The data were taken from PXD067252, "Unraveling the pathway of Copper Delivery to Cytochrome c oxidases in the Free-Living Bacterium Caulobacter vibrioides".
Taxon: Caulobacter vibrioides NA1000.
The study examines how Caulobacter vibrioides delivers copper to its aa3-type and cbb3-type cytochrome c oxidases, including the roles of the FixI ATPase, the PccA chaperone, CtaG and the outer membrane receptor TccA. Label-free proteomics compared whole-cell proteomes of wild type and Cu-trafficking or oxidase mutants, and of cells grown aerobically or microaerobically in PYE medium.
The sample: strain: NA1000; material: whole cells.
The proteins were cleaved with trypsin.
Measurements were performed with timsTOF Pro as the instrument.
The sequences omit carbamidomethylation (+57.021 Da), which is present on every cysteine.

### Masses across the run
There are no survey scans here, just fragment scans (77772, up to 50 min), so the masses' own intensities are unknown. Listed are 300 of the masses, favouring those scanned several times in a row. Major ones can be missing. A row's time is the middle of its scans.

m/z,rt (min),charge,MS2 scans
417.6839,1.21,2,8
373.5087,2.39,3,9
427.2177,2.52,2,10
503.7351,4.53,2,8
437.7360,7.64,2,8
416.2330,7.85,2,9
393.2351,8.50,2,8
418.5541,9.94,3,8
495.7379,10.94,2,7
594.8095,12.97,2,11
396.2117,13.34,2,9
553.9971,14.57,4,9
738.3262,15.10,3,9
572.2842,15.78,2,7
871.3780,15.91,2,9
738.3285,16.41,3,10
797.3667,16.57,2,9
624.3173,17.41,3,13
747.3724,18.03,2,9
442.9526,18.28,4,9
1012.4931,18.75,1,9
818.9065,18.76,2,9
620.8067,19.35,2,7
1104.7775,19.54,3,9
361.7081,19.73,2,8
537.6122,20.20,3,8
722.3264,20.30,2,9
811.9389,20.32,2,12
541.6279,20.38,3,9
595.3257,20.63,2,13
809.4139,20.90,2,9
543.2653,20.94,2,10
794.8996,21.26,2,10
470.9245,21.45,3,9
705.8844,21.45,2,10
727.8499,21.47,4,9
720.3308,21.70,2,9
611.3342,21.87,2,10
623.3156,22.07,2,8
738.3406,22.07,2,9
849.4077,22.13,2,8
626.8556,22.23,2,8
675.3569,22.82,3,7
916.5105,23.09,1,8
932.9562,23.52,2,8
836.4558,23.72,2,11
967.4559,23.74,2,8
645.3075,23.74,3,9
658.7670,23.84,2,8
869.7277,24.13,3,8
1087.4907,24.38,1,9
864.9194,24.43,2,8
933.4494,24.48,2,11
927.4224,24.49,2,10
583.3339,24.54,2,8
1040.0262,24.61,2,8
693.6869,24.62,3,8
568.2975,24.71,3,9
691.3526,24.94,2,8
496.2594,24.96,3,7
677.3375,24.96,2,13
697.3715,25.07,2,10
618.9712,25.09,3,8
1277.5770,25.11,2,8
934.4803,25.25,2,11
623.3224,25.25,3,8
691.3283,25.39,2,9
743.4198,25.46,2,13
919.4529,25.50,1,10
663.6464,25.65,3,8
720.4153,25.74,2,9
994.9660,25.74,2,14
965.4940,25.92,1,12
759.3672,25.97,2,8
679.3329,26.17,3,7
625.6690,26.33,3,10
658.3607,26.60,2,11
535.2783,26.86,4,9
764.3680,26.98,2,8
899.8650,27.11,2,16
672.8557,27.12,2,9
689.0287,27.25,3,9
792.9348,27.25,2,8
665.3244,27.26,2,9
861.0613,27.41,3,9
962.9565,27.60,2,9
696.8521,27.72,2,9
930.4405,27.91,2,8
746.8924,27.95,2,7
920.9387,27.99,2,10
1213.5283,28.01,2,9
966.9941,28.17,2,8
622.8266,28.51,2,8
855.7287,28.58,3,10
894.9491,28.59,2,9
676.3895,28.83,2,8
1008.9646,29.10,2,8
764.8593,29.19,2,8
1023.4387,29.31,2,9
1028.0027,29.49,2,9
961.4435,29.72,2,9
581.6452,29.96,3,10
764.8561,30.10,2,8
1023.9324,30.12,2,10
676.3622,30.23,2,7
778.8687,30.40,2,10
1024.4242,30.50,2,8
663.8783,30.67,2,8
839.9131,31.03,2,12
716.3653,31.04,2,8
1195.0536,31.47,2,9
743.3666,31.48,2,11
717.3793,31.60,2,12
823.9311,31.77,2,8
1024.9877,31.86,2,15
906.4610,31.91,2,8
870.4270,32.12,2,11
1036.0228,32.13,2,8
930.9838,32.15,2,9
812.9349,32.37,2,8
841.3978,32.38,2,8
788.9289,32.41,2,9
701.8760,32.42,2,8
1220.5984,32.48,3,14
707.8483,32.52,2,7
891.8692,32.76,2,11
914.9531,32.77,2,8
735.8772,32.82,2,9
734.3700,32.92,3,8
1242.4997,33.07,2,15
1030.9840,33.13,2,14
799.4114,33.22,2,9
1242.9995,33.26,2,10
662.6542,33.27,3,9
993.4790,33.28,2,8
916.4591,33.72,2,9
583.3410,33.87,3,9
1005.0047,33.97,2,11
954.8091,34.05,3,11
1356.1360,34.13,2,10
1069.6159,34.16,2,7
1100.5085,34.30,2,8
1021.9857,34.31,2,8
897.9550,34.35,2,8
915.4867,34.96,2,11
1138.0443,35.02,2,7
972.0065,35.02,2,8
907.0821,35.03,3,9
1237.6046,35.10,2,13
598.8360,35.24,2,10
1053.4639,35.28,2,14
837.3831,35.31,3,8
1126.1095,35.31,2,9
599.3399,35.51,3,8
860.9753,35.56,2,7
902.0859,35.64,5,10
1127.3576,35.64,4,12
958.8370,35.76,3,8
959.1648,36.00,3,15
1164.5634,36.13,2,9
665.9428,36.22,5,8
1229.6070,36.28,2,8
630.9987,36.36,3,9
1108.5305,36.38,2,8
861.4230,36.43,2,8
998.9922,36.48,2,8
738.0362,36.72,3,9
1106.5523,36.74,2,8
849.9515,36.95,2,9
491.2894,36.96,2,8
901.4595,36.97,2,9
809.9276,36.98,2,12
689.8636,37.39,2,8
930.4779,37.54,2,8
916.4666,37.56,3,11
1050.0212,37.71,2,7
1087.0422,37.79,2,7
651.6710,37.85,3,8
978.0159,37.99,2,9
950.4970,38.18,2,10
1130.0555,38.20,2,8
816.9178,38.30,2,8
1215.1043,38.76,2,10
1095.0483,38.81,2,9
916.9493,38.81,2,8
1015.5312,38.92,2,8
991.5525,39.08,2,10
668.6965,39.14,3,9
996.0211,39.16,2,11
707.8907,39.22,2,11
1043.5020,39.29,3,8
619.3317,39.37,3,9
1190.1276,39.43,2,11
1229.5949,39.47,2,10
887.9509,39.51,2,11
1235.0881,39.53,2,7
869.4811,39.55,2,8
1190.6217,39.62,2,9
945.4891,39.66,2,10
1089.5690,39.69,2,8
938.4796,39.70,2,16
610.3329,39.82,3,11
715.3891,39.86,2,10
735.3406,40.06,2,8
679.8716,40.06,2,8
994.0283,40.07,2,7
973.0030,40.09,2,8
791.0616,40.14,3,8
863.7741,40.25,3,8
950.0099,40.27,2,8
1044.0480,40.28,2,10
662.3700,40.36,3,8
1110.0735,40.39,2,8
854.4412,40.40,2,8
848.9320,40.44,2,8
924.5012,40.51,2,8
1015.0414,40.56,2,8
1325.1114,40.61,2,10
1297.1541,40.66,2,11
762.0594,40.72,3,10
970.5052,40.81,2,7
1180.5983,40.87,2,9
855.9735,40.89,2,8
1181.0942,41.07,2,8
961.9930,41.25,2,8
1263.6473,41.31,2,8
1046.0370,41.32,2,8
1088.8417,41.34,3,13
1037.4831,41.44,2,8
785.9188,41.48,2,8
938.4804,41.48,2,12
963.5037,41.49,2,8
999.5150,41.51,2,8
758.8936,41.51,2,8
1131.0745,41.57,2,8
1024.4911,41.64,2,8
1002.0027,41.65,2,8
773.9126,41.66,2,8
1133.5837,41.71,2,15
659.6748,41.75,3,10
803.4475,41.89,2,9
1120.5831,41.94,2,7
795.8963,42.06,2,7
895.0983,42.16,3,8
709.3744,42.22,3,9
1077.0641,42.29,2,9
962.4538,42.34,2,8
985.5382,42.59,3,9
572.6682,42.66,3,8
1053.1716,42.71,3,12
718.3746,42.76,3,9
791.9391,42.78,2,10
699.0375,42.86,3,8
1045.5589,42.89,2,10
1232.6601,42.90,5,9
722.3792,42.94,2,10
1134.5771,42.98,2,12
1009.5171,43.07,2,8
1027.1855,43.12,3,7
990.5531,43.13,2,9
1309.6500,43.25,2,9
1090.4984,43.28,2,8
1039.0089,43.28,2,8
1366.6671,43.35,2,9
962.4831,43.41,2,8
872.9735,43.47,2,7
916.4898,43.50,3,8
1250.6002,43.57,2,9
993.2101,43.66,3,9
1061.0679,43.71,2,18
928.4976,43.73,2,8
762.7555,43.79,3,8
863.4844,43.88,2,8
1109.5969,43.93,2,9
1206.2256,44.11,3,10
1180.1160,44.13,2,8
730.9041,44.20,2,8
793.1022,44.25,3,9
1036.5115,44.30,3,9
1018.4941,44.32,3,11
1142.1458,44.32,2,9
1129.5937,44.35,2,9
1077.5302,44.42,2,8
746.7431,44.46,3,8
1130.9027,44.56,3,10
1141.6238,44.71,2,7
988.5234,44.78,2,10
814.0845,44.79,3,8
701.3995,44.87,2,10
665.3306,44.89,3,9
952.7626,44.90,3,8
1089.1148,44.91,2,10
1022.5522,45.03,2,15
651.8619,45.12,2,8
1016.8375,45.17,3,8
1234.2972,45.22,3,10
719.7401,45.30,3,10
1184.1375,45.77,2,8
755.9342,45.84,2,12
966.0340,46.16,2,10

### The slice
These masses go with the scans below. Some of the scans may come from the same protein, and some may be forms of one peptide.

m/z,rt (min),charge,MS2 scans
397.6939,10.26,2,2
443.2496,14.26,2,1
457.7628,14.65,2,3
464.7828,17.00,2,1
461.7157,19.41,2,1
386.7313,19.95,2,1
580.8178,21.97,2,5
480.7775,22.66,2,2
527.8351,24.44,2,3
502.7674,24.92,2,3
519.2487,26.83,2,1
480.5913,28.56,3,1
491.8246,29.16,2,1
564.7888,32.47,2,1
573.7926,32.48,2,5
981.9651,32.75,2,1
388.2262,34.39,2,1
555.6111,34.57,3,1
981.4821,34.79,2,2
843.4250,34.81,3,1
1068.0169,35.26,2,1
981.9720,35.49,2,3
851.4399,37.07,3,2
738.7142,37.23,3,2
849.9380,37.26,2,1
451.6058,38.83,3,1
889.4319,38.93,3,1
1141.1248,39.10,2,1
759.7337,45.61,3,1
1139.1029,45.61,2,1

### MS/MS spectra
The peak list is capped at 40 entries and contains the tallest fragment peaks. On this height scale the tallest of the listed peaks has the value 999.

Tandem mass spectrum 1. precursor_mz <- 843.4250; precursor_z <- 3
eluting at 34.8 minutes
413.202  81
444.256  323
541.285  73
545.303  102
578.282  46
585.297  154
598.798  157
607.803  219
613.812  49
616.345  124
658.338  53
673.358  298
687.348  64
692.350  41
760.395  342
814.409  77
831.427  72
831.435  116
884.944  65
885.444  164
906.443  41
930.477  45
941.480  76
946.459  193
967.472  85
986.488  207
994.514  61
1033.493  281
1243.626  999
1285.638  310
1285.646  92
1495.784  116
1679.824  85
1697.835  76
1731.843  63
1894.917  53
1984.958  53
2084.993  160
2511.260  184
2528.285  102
Interpreted peaks: 413.202 = PISD internal; 444.256 = y4; 541.285 = b11-H2O++; 545.303 = y5; 585.297 = b5; 598.798 = b12-H2O++; 607.803 = b12++; 613.812 = y13-NH3++; 616.345 = y6; 673.358 = y7; 760.395 = y8; 814.409 = b8; 831.435 = y9; 884.944 = b18++; 885.444 = b9; 946.459 = y10; 986.488 = b10; 1033.493 = y11; 1243.626 = y13; 1285.638 = b13; 1495.784 = b15; 1679.824 = b17-H2O; 1697.835 = b17; 1894.917 = b20-H2O; 2084.993 = b22
Peptide candidates:
1) ERDALTGAATLDAPISDASGATPTAR | 0.99

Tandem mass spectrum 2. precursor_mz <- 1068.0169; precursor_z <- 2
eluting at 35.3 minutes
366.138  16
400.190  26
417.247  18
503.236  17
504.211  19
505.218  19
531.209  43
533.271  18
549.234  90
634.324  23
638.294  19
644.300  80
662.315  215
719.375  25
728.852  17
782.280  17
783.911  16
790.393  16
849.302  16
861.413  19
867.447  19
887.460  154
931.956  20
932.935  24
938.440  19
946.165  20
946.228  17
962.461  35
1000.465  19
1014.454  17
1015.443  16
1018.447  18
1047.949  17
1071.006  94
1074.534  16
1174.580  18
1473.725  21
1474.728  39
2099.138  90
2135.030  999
Interpreted peaks: 417.247 = y3; 531.209 = b6-H2O; 549.234 = b6; 634.324 = a7; 644.300 = b7-H2O; 662.315 = b7; 719.375 = y6; 728.852 = y14-NH3++; 790.393 = y7; 867.447 = y16++; 887.460 = y8; 1174.580 = y11; 1473.725 = y14; 2135.030 = prec
Peptide candidates:
1) SGEGAFLPTTTGEPANTSLER | 0.90

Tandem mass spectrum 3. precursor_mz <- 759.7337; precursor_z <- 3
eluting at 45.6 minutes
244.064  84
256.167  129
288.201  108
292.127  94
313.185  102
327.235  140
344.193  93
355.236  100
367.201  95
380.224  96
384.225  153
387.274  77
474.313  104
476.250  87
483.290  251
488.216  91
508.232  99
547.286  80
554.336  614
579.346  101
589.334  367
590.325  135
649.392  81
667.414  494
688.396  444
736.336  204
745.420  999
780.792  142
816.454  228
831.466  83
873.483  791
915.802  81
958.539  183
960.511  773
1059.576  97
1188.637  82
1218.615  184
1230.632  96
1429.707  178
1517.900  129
Interpreted peaks: 256.167 = b3; 288.201 = y2; 292.127 = YQ internal; 313.185 = QAL internal; 355.236 = b4; 387.274 = y3; 476.250 = QALY internal; 483.290 = b5; 488.216 = QMEV internal; 554.336 = b6; 589.334 = y5; 649.392 = b7-H2O; 667.414 = b7; 688.396 = y6; 745.420 = y7; 816.454 = y8; 873.483 = y9; 958.539 = b9; 960.511 = y10; 1059.576 = y11; 1188.637 = y12; 1218.615 = b11; 1429.707 = y14-H2O
Peptide candidates:
1) LAAVQALYQMEVSGAGVDSVIR | 0.99

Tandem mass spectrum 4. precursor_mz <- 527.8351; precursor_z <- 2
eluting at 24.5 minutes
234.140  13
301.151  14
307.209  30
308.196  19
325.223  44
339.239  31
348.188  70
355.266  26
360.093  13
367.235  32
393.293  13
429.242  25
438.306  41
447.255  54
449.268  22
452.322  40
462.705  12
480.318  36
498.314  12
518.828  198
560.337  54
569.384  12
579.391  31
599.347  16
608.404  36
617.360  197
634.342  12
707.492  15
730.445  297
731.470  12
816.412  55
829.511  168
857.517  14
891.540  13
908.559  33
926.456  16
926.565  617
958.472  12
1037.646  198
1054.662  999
Interpreted peaks: 301.151 = VGGS internal; 307.209 = b3-H2O; 308.196 = b3-NH3; 325.223 = b3; 348.188 = y4; 367.235 = PVIG internal; 429.242 = y5-H2O; 438.306 = b4; 447.255 = y5; 480.318 = PVIGI internal; 518.828 = prec-H2O++; 560.337 = y6; 599.347 = y7-H2O; 617.360 = y7; 730.445 = y8; 829.511 = y9; 908.559 = b10; 926.565 = y10; 1054.662 = prec
Peptide candidates:
1) KPVIGIVGGSK | 0.99

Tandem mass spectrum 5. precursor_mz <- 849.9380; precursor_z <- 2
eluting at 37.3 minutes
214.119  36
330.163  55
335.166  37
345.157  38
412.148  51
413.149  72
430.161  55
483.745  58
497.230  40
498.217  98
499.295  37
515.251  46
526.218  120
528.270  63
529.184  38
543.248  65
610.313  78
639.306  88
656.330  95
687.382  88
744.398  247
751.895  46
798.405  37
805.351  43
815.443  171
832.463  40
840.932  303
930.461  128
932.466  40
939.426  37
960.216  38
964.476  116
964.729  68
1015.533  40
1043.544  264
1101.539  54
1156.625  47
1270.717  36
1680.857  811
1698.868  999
Interpreted peaks: 412.148 = b4-H2O; 430.161 = b4; 515.251 = a5; 526.218 = b5-NH3; 543.248 = b5; 639.306 = b6-NH3; 656.330 = b6; 687.382 = y6; 744.398 = y7; 798.405 = y8-NH3; 815.443 = y8; 840.932 = prec-H2O++; 930.461 = y9; 1043.544 = y10; 1156.625 = y11; 1698.868 = prec
Peptide candidates:
1) QADDLILDAGPESAKR | 0.90

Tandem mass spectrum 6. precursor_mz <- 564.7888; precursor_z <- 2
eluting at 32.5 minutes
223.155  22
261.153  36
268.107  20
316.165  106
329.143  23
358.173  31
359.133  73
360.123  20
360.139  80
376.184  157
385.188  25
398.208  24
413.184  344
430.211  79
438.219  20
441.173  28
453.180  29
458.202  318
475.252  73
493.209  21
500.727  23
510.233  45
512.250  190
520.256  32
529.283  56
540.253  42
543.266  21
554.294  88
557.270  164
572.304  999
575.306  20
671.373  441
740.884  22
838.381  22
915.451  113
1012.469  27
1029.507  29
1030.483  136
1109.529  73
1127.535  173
Interpreted peaks: 261.153 = y3; 316.165 = a3; 329.143 = VDGG internal; 358.173 = y4-H2O; 359.133 = D(-h2o)FN internal; 376.184 = y4; 430.211 = a4; 441.173 = b4-NH3; 458.202 = b4; 475.252 = y5; 540.253 = b5-NH3; 554.294 = y6-H2O; 557.270 = b5; 572.304 = y6; 671.373 = y7; 915.451 = y9-NH3; 1012.469 = y10-NH3; 1029.507 = y10
Peptide candidates:
1) VD(-h2o)FNVPVDGGK | 0.90

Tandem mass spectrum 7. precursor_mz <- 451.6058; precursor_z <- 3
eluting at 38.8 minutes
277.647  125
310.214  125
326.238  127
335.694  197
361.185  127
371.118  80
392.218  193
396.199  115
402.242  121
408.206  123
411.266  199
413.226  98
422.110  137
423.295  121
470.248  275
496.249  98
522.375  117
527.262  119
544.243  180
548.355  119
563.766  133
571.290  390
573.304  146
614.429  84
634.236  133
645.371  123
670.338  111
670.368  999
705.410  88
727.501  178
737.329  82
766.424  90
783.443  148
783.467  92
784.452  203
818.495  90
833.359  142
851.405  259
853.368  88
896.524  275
Interpreted peaks: 310.214 = IPV internal; 396.199 = y3-NH3; 413.226 = y3; 423.295 = IPVI internal; 470.248 = y4; 571.290 = y5; 670.368 = y6; 766.424 = y7-NH3; 783.443 = y7; 896.524 = y8
Peptide candidates:
1) FIPVILVTGHTR | 0.99

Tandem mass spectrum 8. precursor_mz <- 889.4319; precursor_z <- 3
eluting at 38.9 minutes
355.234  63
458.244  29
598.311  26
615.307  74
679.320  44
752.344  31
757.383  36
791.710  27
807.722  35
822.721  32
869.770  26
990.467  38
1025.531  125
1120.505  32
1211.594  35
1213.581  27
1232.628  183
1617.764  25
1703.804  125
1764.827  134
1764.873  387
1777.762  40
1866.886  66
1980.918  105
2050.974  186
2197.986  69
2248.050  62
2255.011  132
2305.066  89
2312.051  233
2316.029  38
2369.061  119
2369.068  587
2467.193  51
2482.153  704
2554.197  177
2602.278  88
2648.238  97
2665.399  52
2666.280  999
Interpreted peaks: 355.234 = b4; 598.311 = b7-H2O; 679.320 = y13++; 990.467 = y18++; 1617.764 = y15; 1764.827 = y16; 2050.974 = y19; 2197.986 = y20; 2248.050 = y22-CH4SO; 2255.011 = y21; 2305.066 = y23-CH4SO; 2312.051 = y22; 2369.068 = y23; 2482.153 = y24; 2666.280 = prec
Peptide candidates:
1) LAIGGGM(ox)ANTFLFAQGHDVGGSLCEK | 0.90

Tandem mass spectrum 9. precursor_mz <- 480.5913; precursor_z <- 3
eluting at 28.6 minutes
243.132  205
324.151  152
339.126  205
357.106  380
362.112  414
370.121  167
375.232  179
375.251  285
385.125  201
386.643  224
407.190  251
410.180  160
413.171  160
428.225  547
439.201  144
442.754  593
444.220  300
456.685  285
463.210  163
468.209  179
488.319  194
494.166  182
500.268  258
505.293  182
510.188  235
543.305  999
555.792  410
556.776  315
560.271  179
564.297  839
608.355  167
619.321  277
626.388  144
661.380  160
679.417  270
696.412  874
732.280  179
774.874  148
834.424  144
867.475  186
Interpreted peaks: 375.232 = y3; 442.754 = y8++; 468.209 = b10-NH3++; 488.319 = y4; 564.297 = y10++; 608.355 = y5-NH3; 696.412 = y6; 867.475 = y8-NH3
Peptide candidates:
1) GAAIENSTAHLLSR | 0.90

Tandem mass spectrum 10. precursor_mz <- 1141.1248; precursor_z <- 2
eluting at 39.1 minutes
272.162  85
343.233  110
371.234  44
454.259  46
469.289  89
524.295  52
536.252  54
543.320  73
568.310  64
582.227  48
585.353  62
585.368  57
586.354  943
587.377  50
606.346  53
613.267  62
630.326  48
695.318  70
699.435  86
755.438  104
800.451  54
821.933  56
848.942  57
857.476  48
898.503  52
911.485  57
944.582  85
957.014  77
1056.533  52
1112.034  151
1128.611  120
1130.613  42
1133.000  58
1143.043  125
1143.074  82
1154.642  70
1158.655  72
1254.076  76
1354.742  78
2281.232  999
Interpreted peaks: 272.162 = b3; 343.233 = a4; 371.234 = b4; 454.259 = b5-H2O; 585.368 = b6; 586.354 = y6; 699.435 = y7; 800.451 = b9; 848.942 = y19++; 857.476 = b10; 1154.642 = y12; 2281.232 = prec
Peptide candidates:
1) SALVTIGGTGAQAPDAATIPASALK | 0.90

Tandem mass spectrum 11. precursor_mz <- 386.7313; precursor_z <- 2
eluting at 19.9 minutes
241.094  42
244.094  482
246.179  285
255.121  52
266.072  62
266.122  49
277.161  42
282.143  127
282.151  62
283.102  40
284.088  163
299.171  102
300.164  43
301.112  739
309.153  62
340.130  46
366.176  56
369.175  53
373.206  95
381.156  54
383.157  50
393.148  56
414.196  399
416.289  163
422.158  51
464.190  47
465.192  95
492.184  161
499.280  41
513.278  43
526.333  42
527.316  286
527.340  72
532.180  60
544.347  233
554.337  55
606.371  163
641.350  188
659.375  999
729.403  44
Interpreted peaks: 244.094 = DQ internal; 246.179 = y2; 299.171 = QGI internal; 414.196 = b4; 416.289 = y4; 527.316 = y5-NH3; 544.347 = y5; 641.350 = y6-H2O; 659.375 = y6
Peptide candidates:
1) IDQGIVK | 0.99

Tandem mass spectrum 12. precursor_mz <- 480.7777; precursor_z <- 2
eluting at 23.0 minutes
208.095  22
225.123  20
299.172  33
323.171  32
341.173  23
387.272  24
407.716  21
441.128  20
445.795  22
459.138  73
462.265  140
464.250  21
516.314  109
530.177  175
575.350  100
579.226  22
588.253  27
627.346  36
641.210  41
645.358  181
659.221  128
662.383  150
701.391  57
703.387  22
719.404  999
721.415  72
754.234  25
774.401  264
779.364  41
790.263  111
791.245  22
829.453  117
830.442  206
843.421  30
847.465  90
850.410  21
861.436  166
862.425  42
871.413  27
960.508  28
Interpreted peaks: 225.123 = b2-NH3; 299.172 = b3; 462.265 = y4; 575.350 = y5; 645.358 = y6-NH3; 662.383 = y6; 701.391 = y7-H2O; 719.404 = y7; 829.453 = y8-H2O; 830.442 = y8-NH3; 847.465 = y8
Peptide candidates:
1) LQGSLTSVR | 0.99

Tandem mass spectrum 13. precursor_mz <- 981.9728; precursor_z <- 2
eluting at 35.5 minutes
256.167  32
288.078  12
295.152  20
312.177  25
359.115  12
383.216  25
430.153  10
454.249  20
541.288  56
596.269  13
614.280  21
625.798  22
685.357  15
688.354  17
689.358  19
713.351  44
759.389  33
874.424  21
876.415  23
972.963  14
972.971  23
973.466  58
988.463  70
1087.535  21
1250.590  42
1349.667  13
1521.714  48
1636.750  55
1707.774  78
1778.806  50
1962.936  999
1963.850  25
Interpreted peaks: 256.167 = b3; 295.152 = y2-NH3; 312.177 = y2; 383.216 = y3; 454.249 = y4; 541.288 = y5; 596.269 = b7-H2O; 614.280 = b7; 625.798 = y11++; 685.357 = a8; 688.354 = y6; 713.351 = b8; 759.389 = y7; 874.424 = y8; 876.415 = b9; 972.963 = prec-H2O++; 973.466 = prec-NH3++; 988.463 = y9; 1087.535 = y10; 1250.590 = y11; 1349.667 = y12; 1521.714 = y14; 1636.750 = y15; 1707.774 = y16; 1778.806 = y17; 1962.936 = prec
Peptide candidates:
1) ALAAN(deam)GDVYVNDAFSAAHR | 0.99

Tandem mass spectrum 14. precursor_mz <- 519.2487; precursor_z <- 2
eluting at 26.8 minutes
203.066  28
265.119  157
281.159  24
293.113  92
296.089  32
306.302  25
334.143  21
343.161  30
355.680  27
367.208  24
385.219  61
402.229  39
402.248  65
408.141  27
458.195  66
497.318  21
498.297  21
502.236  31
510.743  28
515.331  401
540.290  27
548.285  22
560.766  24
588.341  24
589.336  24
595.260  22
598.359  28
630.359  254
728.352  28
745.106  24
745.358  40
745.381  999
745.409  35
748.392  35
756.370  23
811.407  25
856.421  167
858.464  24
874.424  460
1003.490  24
Interpreted peaks: 265.119 = a2; 293.113 = b2; 343.161 = DLN internal; 385.219 = y3-NH3; 402.248 = y3; 408.141 = b3; 497.318 = y4-H2O; 515.331 = y4; 630.359 = y5; 728.352 = y6-NH3; 745.381 = y6; 856.421 = y7-H2O; 874.424 = y7
Peptide candidates:
1) YEDDLNLR | 0.99

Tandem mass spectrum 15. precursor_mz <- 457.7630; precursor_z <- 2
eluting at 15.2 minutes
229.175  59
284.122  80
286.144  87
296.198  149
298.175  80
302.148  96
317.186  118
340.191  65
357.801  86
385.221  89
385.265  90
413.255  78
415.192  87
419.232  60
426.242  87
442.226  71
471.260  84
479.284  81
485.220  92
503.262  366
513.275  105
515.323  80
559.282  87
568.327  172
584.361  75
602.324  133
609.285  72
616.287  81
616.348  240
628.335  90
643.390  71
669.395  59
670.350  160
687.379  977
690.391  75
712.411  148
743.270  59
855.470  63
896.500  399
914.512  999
Interpreted peaks: 385.221 = y4-NH3; 513.275 = b5; 515.323 = y5; 643.390 = y7; 914.512 = prec
Peptide candidates:
1) RDAGLVGAR | 0.90

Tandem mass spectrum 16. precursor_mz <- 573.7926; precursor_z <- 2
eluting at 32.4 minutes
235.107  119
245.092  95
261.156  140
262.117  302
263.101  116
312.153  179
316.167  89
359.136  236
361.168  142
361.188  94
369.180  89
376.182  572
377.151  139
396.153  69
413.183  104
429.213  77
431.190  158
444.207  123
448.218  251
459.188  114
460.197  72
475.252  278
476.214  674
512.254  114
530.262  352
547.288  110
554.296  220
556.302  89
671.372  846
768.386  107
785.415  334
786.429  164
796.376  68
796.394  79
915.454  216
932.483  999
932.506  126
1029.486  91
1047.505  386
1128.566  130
Against scan 6, this peptide measures about 18.01 Da heavier. Recurring here: that scan's y3, y4, y5 and y7. Moved by the same mass: that scan's b4 to 476.214, y10 to 1047.505.
Interpreted peaks: 235.107 = DF-CO internal; 261.156 = y3; 262.117 = FN internal; 263.101 = DF internal; 312.153 = PVD internal; 361.188 = FNV internal; 369.180 = PVDG internal; 376.182 = y4; 448.218 = a4; 459.188 = b4-NH3; 475.252 = y5; 476.214 = b4; 554.296 = y6-H2O; 671.372 = y7; 768.386 = y8-NH3; 785.415 = y8; 915.454 = y9-NH3; 932.483 = y9; 1047.505 = y10
Peptide candidates:
1) VDFNVPVDGGK | 0.98

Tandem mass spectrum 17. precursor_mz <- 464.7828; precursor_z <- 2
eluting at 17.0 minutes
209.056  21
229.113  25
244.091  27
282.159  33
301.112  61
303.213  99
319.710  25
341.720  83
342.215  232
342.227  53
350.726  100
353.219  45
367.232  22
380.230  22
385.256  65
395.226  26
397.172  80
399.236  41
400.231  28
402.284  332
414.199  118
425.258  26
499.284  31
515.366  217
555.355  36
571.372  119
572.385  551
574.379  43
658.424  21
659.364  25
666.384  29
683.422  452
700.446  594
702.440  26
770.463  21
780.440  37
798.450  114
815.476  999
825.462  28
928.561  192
Relative to scan 11, this peptide measures about 156.10 Da heavier. The peaks in common include that scan's b4. Shifted by that mass: that scan's y2 to 402.284 (y3 here), y4 to 572.385 (y5 here), y5 to 700.446 (y6 here), y6 to 815.476 (y7 here).
Interpreted peaks: 244.091 = DQ internal; 301.112 = DQG internal; 303.213 = y2; 342.215 = y6-NH3++; 350.726 = y6++; 385.256 = y3-NH3; 397.172 = b4-NH3; 399.236 = y7-H2O++; 402.284 = y3; 414.199 = b4; 515.366 = y4; 555.355 = y5-NH3; 572.385 = y5; 683.422 = y6-NH3; 700.446 = y6; 798.450 = y7-NH3; 815.476 = y7; 928.561 = prec
Peptide candidates:
1) IDQGIVKR | 0.99

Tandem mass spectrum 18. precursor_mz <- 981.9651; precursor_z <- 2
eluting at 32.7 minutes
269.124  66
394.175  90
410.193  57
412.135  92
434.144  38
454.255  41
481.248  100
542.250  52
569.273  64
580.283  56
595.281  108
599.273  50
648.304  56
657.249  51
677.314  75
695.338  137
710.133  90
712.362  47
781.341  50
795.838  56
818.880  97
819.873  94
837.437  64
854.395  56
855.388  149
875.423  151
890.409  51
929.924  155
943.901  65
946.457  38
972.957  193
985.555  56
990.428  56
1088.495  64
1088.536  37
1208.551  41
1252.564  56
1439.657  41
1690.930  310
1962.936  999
Interpreted peaks: 454.255 = y4; 481.248 = b6-NH3; 595.281 = b7-H2O; 695.338 = b8-NH3; 712.362 = b8; 818.880 = y15++; 854.395 = y16++; 875.423 = b9; 946.457 = y18++; 972.957 = prec-H2O++; 1088.495 = y10; 1962.936 = prec
Peptide candidates:
1) ALAANGDVYVN(deam)DAFSAAHR | 0.65
2) another sequence or form | 0.35

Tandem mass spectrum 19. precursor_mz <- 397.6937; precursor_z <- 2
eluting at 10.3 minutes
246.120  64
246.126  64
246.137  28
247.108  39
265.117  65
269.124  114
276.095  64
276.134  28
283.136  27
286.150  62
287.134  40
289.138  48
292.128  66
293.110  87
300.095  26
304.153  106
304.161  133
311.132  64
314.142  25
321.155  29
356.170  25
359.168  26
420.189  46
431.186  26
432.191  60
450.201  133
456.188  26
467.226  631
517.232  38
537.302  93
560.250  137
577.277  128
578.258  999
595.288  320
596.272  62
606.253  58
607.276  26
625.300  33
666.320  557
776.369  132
Interpreted peaks: 286.150 = y2-H2O; 287.134 = y2-NH3; 289.138 = y4-H2O++; 292.128 = QY internal; 304.161 = y2; 311.132 = b4-NH3; 420.189 = GAQY internal; 450.201 = y3-NH3; 467.226 = y3; 577.277 = y4-H2O; 578.258 = y4-NH3; 595.288 = y4; 666.320 = y5
Peptide candidates:
1) AGAQYER | 0.50
2) AGAYQER | 0.25
3) another sequence or form | 0.25

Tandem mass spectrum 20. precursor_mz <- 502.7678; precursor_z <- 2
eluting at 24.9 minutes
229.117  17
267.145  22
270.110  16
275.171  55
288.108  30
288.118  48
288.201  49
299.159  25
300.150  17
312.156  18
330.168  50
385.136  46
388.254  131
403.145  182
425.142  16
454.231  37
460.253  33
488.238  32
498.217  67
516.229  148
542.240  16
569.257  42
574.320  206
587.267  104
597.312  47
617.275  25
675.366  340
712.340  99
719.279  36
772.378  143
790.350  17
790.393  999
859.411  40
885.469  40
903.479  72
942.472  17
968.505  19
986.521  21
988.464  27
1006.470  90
Interpreted peaks: 229.117 = LD internal; 270.110 = DTA-H2O internal; 275.171 = y3; 288.118 = DTA internal; 312.156 = b3-H2O; 330.168 = b3; 388.254 = y4; 403.145 = DTAD internal; 574.320 = y6; 617.275 = b6; 675.366 = y7; 772.378 = y8-H2O; 790.393 = y8; 885.469 = y9-H2O; 903.479 = y9
Peptide candidates:
1) TLDTADLAGK | 0.99
Likely also present: FFDHGDLR/2 at m/z 503.74, with 288.201 = y2; 460.253 = y4; 597.312 = y5; 712.340 = y6; 719.279 = b6; 859.411 = y7

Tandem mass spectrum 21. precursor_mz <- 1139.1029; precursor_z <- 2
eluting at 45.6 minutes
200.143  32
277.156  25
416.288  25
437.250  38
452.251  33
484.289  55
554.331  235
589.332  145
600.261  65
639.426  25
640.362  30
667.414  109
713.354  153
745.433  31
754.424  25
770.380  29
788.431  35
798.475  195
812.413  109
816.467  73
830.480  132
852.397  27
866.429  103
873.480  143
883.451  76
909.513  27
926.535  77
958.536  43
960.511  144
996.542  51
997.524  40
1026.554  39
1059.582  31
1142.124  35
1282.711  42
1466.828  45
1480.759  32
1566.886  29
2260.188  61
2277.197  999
Same neutral mass as scan 3, in a different charge state and at about the same time. Recurring here: that scan's b6, b7, b9, y5, y8, y9, y10 and y11.
Interpreted peaks: 554.331 = b6; 589.332 = y5; 667.414 = b7; 816.467 = y8; 830.480 = b8; 873.480 = y9; 958.536 = b9; 960.511 = y10; 1059.582 = y11; 2277.197 = prec
Peptide candidates:
1) LAAVQALYQMEVSGAGVDSVIR | 0.90
Likely also present: NLDEAGIVAIGAEVQPGDILVGK/2 at m/z 1139.62, with 416.288 = y4; 600.261 = b6; 798.475 = y8; 812.413 = b8; 883.451 = b9; 926.535 = y9; 996.542 = b10; 1282.711 = y13; 1466.828 = y15; 1480.759 = b15

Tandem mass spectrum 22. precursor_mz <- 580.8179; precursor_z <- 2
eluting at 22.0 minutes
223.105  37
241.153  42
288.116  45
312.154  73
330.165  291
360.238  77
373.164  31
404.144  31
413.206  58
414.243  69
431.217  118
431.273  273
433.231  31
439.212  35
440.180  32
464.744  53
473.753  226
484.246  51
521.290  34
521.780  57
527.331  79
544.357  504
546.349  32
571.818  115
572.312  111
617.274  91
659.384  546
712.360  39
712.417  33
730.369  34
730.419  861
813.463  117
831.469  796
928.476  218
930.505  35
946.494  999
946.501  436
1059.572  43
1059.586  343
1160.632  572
Against scan 20, this peptide measures about 156.10 Da heavier. The peaks in common include scan 20's b3 and b6. Moved by the same mass: that scan's y3 to 431.273 (y4 here), y4 to 544.357 (y5 here), y6 to 730.419 (y7 here), y7 to 831.469 (y8 here), y8 to 946.494 (y9 here).
Interpreted peaks: 312.154 = b3-H2O; 330.165 = b3; 360.238 = y3; 413.206 = b4-H2O; 414.243 = y4-NH3; 431.217 = b4; 431.273 = y4; 464.744 = y9-H2O++; 473.753 = y9++; 484.246 = b5-H2O; 521.290 = y10-H2O++; 521.780 = y10-NH3++; 527.331 = y5-NH3; 544.357 = y5; 571.818 = prec-H2O++; 572.312 = prec-NH3++; 617.274 = b6; 659.384 = y6; 712.360 = b7-H2O; 712.417 = y7-H2O; 730.369 = b7; 730.419 = y7; 813.463 = y8-H2O; 831.469 = y8; 928.476 = y9-H2O; 946.494 = y9; 1059.586 = y10; 1160.632 = prec
Peptide candidates:
1) TLDTADLAGKR | 0.99

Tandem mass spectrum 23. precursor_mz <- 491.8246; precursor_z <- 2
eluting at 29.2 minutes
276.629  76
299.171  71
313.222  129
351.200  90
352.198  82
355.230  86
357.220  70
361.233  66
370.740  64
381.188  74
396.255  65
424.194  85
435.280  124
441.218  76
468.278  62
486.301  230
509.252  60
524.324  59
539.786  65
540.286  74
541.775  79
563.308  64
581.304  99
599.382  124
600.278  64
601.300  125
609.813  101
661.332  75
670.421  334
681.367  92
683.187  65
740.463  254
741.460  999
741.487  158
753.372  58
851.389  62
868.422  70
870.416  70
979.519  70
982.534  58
Interpreted peaks: 313.222 = b3; 396.255 = b8-NH3++; 435.280 = y8++; 486.301 = y4; 599.382 = y5; 670.421 = y6; 741.460 = y7
Peptide candidates:
1) LKAALPTIR | 0.99

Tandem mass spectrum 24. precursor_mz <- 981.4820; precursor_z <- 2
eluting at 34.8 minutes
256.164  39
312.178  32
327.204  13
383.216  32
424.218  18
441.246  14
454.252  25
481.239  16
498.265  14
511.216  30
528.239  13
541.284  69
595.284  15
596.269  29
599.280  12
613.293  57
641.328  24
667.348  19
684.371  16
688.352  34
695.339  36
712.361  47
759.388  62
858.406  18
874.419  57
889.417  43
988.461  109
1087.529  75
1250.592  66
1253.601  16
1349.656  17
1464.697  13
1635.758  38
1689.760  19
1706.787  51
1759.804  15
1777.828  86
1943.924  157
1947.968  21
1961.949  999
Relative to scan 13, this peptide measures about 0.98 Da lighter. Recurring here: scan 13's y5, y6, y7, y8, y9, y10, y11 and y12. Shifted by that mass: scan 13's b7 to 613.293, b8 to 712.361, y15 to 1635.758, y16 to 1706.787, y17 to 1777.828.
Interpreted peaks: 256.164 = b3; 312.178 = y2; 327.204 = b4; 383.216 = y3; 424.218 = b5-NH3; 441.246 = b5; 454.252 = y4; 481.239 = b6-NH3; 498.265 = b6; 541.284 = y5; 595.284 = b7-H2O; 596.269 = b7-NH3; 613.293 = b7; 684.371 = a8; 688.352 = y6; 695.339 = b8-NH3; 712.361 = b8; 759.388 = y7; 858.406 = b9-NH3; 874.419 = y8; 889.417 = y17++; 988.461 = y9; 1087.529 = y10; 1250.592 = y11; 1349.656 = y12; 1464.697 = y13; 1635.758 = y15; 1689.760 = y16-NH3; 1706.787 = y16; 1759.804 = y17-H2O; 1777.828 = y17; 1961.949 = prec
Peptide candidates:
1) ALAANGDVYVNDAFSAAHR | 0.99

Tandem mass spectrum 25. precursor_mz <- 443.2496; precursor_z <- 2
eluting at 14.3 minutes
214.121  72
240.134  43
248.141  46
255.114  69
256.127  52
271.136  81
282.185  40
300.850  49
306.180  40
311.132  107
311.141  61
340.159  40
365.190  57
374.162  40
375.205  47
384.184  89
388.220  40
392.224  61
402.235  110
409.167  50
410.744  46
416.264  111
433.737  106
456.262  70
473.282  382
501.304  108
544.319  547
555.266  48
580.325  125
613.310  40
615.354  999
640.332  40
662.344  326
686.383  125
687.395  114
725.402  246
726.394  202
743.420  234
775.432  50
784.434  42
Interpreted peaks: 271.136 = b3; 416.264 = y3; 456.262 = y4-NH3; 473.282 = y4; 544.319 = y5; 615.354 = y6; 726.394 = y7-NH3; 743.420 = y7
Peptide candidates:
1) AAQAAGLQR | 0.99

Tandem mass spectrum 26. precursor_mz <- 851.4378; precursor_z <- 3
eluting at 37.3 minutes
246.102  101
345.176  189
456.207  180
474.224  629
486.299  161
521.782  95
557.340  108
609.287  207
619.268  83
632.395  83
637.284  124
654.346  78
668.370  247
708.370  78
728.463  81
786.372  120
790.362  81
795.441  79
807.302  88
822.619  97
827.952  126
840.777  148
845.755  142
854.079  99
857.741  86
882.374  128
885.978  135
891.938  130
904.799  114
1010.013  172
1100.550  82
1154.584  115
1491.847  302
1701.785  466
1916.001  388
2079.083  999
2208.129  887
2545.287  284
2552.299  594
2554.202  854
Interpreted peaks: 345.176 = b4; 456.207 = b5-H2O; 474.224 = b5; 486.299 = y4; 521.782 = y10++; 557.340 = y5; 609.287 = b10++; 619.268 = b6-H2O; 637.284 = b6; 654.346 = y6-NH3; 668.370 = y13++; 827.952 = y15++; 845.755 = prec-NH3+++; 891.938 = b16++; 1491.847 = y14; 1916.001 = y17; 2079.083 = y18; 2208.129 = y19; 2552.299 = prec
Peptide candidates:
1) SSAVEYFNYRPPVSNAVNATPIR | 0.90

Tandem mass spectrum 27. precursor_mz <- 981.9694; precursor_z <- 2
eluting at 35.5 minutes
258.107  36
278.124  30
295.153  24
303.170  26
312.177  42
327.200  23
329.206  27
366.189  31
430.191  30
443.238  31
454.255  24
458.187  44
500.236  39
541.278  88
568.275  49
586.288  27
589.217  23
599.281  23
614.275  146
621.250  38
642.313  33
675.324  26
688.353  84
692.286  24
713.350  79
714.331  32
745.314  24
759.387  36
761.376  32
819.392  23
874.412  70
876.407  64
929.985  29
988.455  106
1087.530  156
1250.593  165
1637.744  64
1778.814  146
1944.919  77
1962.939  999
The same precursor as scan 13 and at about the same time. Shared peaks include scan 13's y5, y6, y7, y8, y9, y10, y11 and y17.
Interpreted peaks: 258.107 = AAN(deam) internal; 295.153 = y2-NH3; 312.177 = y2; 327.200 = b4; 366.189 = y3-NH3; 454.255 = y4; 541.278 = y5; 614.275 = b7; 675.324 = y12++; 688.353 = y6; 713.350 = b8; 759.387 = y7; 874.412 = y8; 876.407 = b9; 988.455 = y9; 1087.530 = y10; 1250.593 = y11; 1778.814 = y17
Peptide candidates:
1) ALAAN(deam)GDVYVNDAFSAAHR | 0.95

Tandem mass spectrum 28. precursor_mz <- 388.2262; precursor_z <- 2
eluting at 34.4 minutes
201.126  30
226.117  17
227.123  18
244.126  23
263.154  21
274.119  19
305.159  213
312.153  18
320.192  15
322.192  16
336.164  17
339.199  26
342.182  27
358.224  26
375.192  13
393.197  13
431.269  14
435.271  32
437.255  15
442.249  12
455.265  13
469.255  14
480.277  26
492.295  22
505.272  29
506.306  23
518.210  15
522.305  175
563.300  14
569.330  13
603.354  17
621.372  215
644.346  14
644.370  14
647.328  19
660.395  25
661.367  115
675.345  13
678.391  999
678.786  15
Interpreted peaks: 201.126 = SL internal; 305.159 = y2-NH3; 322.192 = y2; 435.271 = y3; 505.272 = y4-NH3; 522.305 = y4; 603.354 = y5-H2O; 621.372 = y5; 660.395 = y6-H2O; 661.367 = y6-NH3; 678.391 = y6
Peptide candidates:
1) PGVSLFR | 0.99

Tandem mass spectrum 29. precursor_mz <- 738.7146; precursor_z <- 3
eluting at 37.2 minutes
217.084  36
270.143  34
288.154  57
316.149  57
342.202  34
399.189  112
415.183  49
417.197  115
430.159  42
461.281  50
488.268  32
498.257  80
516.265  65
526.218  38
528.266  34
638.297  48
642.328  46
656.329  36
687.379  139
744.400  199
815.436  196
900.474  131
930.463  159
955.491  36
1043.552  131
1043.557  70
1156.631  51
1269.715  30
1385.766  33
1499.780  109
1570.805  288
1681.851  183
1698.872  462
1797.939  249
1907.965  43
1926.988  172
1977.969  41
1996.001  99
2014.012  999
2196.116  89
Against scan 5, the neutral mass is about 515.26 Da heavier. Recurring here: that scan's y6, y7, y8, y9, y10 and y11.
Interpreted peaks: 217.084 = SE internal; 270.143 = b3-H2O; 288.154 = b3; 316.149 = SEV internal; 342.202 = DLI internal; 399.189 = b4-H2O; 415.183 = ADDL internal; 417.197 = b4; 430.159 = QADD internal; 461.281 = y4; 488.268 = a5; 498.257 = b5-H2O; 516.265 = b5; 687.379 = y6; 744.400 = y7; 815.436 = y8; 930.463 = y9; 955.491 = y18-NH3++; 1043.552 = y10; 1156.631 = y11; 1269.715 = y12; 1499.780 = y14; 1570.805 = y15; 1681.851 = y16-NH3; 1698.872 = y16; 1797.939 = y17; 1926.988 = y18; 1996.001 = y19-H2O; 2014.012 = y19
Peptide candidates:
1) SLSEVQADDLILDAGPESAKR | 0.99

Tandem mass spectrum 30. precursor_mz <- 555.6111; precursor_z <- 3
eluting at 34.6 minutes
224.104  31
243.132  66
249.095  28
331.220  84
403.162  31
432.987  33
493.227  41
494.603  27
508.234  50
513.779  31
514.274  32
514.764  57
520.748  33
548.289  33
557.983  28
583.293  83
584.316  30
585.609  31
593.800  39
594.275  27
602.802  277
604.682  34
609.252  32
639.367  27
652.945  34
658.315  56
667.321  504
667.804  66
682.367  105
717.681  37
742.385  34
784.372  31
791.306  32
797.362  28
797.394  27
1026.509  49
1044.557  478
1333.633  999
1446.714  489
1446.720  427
Interpreted peaks: 243.132 = IE internal; 331.220 = y2; 403.162 = IEC internal; 513.779 = y9-H2O++; 514.274 = y9-NH3++; 583.293 = y5-NH3; 593.800 = y10-H2O++; 602.802 = y10++; 658.315 = y11-H2O++; 667.321 = y11++; 682.367 = y6-NH3; 797.394 = y13++; 1044.557 = y9; 1333.633 = y11; 1446.714 = y12
Peptide candidates:
1) AFIECPTFVGPDRR | 0.90

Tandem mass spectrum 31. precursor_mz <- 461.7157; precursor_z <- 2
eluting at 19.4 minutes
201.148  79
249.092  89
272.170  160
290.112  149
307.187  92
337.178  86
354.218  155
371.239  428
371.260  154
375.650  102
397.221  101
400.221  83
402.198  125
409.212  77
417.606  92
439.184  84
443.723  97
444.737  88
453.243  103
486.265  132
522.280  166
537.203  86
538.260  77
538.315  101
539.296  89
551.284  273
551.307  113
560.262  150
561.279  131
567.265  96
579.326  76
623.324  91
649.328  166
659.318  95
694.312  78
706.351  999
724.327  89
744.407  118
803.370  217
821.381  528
Interpreted peaks: 371.239 = y3; 486.265 = y4; 649.328 = y5; 706.351 = y6; 803.370 = y7-H2O; 821.381 = y7
Peptide candidates:
1) TDGYDPVR | 0.99

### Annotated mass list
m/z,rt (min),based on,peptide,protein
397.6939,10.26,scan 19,AGAQYER (only a guess),-
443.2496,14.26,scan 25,AAQAAGLQR,Acetylspermidine deacetylase (A0A0H3CB98)
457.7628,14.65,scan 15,RDAGLVGAR,Iron-regulated outer membrane virulence protein (A0A0H3C8V7)
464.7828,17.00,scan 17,IDQGIVKR,nusB
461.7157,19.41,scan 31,TDGYDPVR,Iron-regulated outer membrane virulence protein (A0A0H3C8V7)
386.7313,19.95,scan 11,IDQGIVK,nusB
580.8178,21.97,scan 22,TLDTADLAGKR,pgk
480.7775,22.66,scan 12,LQGSLTSVR,Iron-regulated outer membrane virulence protein (A0A0H3C8V7)
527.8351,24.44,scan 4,KPVIGIVGGSK,pgk
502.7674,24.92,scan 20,TLDTADLAGK,pgk
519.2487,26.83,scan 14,YEDDLNLR,Iron-regulated outer membrane virulence protein (A0A0H3C8V7)
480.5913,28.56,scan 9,GAAIENSTAHLLSR,TetR-family transcriptional regulator (A0A0H3C918)
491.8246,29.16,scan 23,LKAALPTIR,pgk
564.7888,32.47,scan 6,VD(-h2o)FNVPVDGGK,pgk
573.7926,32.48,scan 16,VDFNVPVDGGK,pgk
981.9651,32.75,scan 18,ALAANGDVYVN(deam)DAFSAAHR (uncertain),"pgk, if the peptide is right"
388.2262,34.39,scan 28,PGVSLFR,Iron-regulated outer membrane virulence protein (A0A0H3C8V7)
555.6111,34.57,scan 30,AFIECPTFVGPDRR,cleA
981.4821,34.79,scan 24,ALAANGDVYVNDAFSAAHR,pgk
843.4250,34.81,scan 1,ERDALTGAATLDAPISDASGATPTAR,Iron-regulated outer membrane virulence protein (A0A0H3C8V7)
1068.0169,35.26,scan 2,SGEGAFLPTTTGEPANTSLER,TIGR02594 family protein (A0A0H3CBC8)
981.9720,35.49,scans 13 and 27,ALAAN(deam)GDVYVNDAFSAAHR,pgk
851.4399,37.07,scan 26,SSAVEYFNYRPPVSNAVNATPIR,TonB-dependent outer membrane receptor (A0A0H3C8R7)
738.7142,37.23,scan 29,SLSEVQADDLILDAGPESAKR,pgk
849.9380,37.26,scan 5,QADDLILDAGPESAKR,pgk
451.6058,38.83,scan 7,FIPVILVTGHTR,cleA
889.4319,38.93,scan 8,LAIGGGM(ox)ANTFLFAQGHDVGGSLCEK,pgk
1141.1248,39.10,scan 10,SALVTIGGTGAQAPDAATIPASALK,TonB-dependent outer membrane receptor (A0A0H3C8R7)
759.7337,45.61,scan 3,LAAVQALYQMEVSGAGVDSVIR,nusB
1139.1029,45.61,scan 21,LAAVQALYQMEVSGAGVDSVIR,nusB

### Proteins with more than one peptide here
- Scans 1, 12, 14, 15, 28 and 31: 6 peptides of Iron-regulated outer membrane virulence protein (CCNA_01196, A0A0H3C8V7). These scans cover residues 53-59, 180-187, 209-217, 229-237, 378-403 and 592-599 of its 659 residues.
- Scans 3, 11, 17 and 21: 3 peptides of Transcription antitermination protein NusB (nusB, B8H535). These scans cover residues 14-35 and 73-80 of its 149 residues.
- Scans 4, 5, 6, 8, 13, 16, 20, 22, 23, 24, 27 and 29: 9 peptides of Phosphoglycerate kinase (pgk, B8H4J9). These scans cover residues 5-15, 20-30, 37-45, 133-151, 187-197, 215-240 and 282-302 of its 396 residues. Scan 18 may belong here too.
- Scans 7 and 30: 2 peptides of Single domain receiver protein CleA (cleA, A0A0H3C5X2). These scans cover residues 92-103 and 141-154 of its 200 residues.
- Scans 10 and 26: 2 peptides of TonB-dependent outer membrane receptor (CCNA_01149, A0A0H3C8R7). These scans cover residues 135-159 and 311-333 of its 878 residues.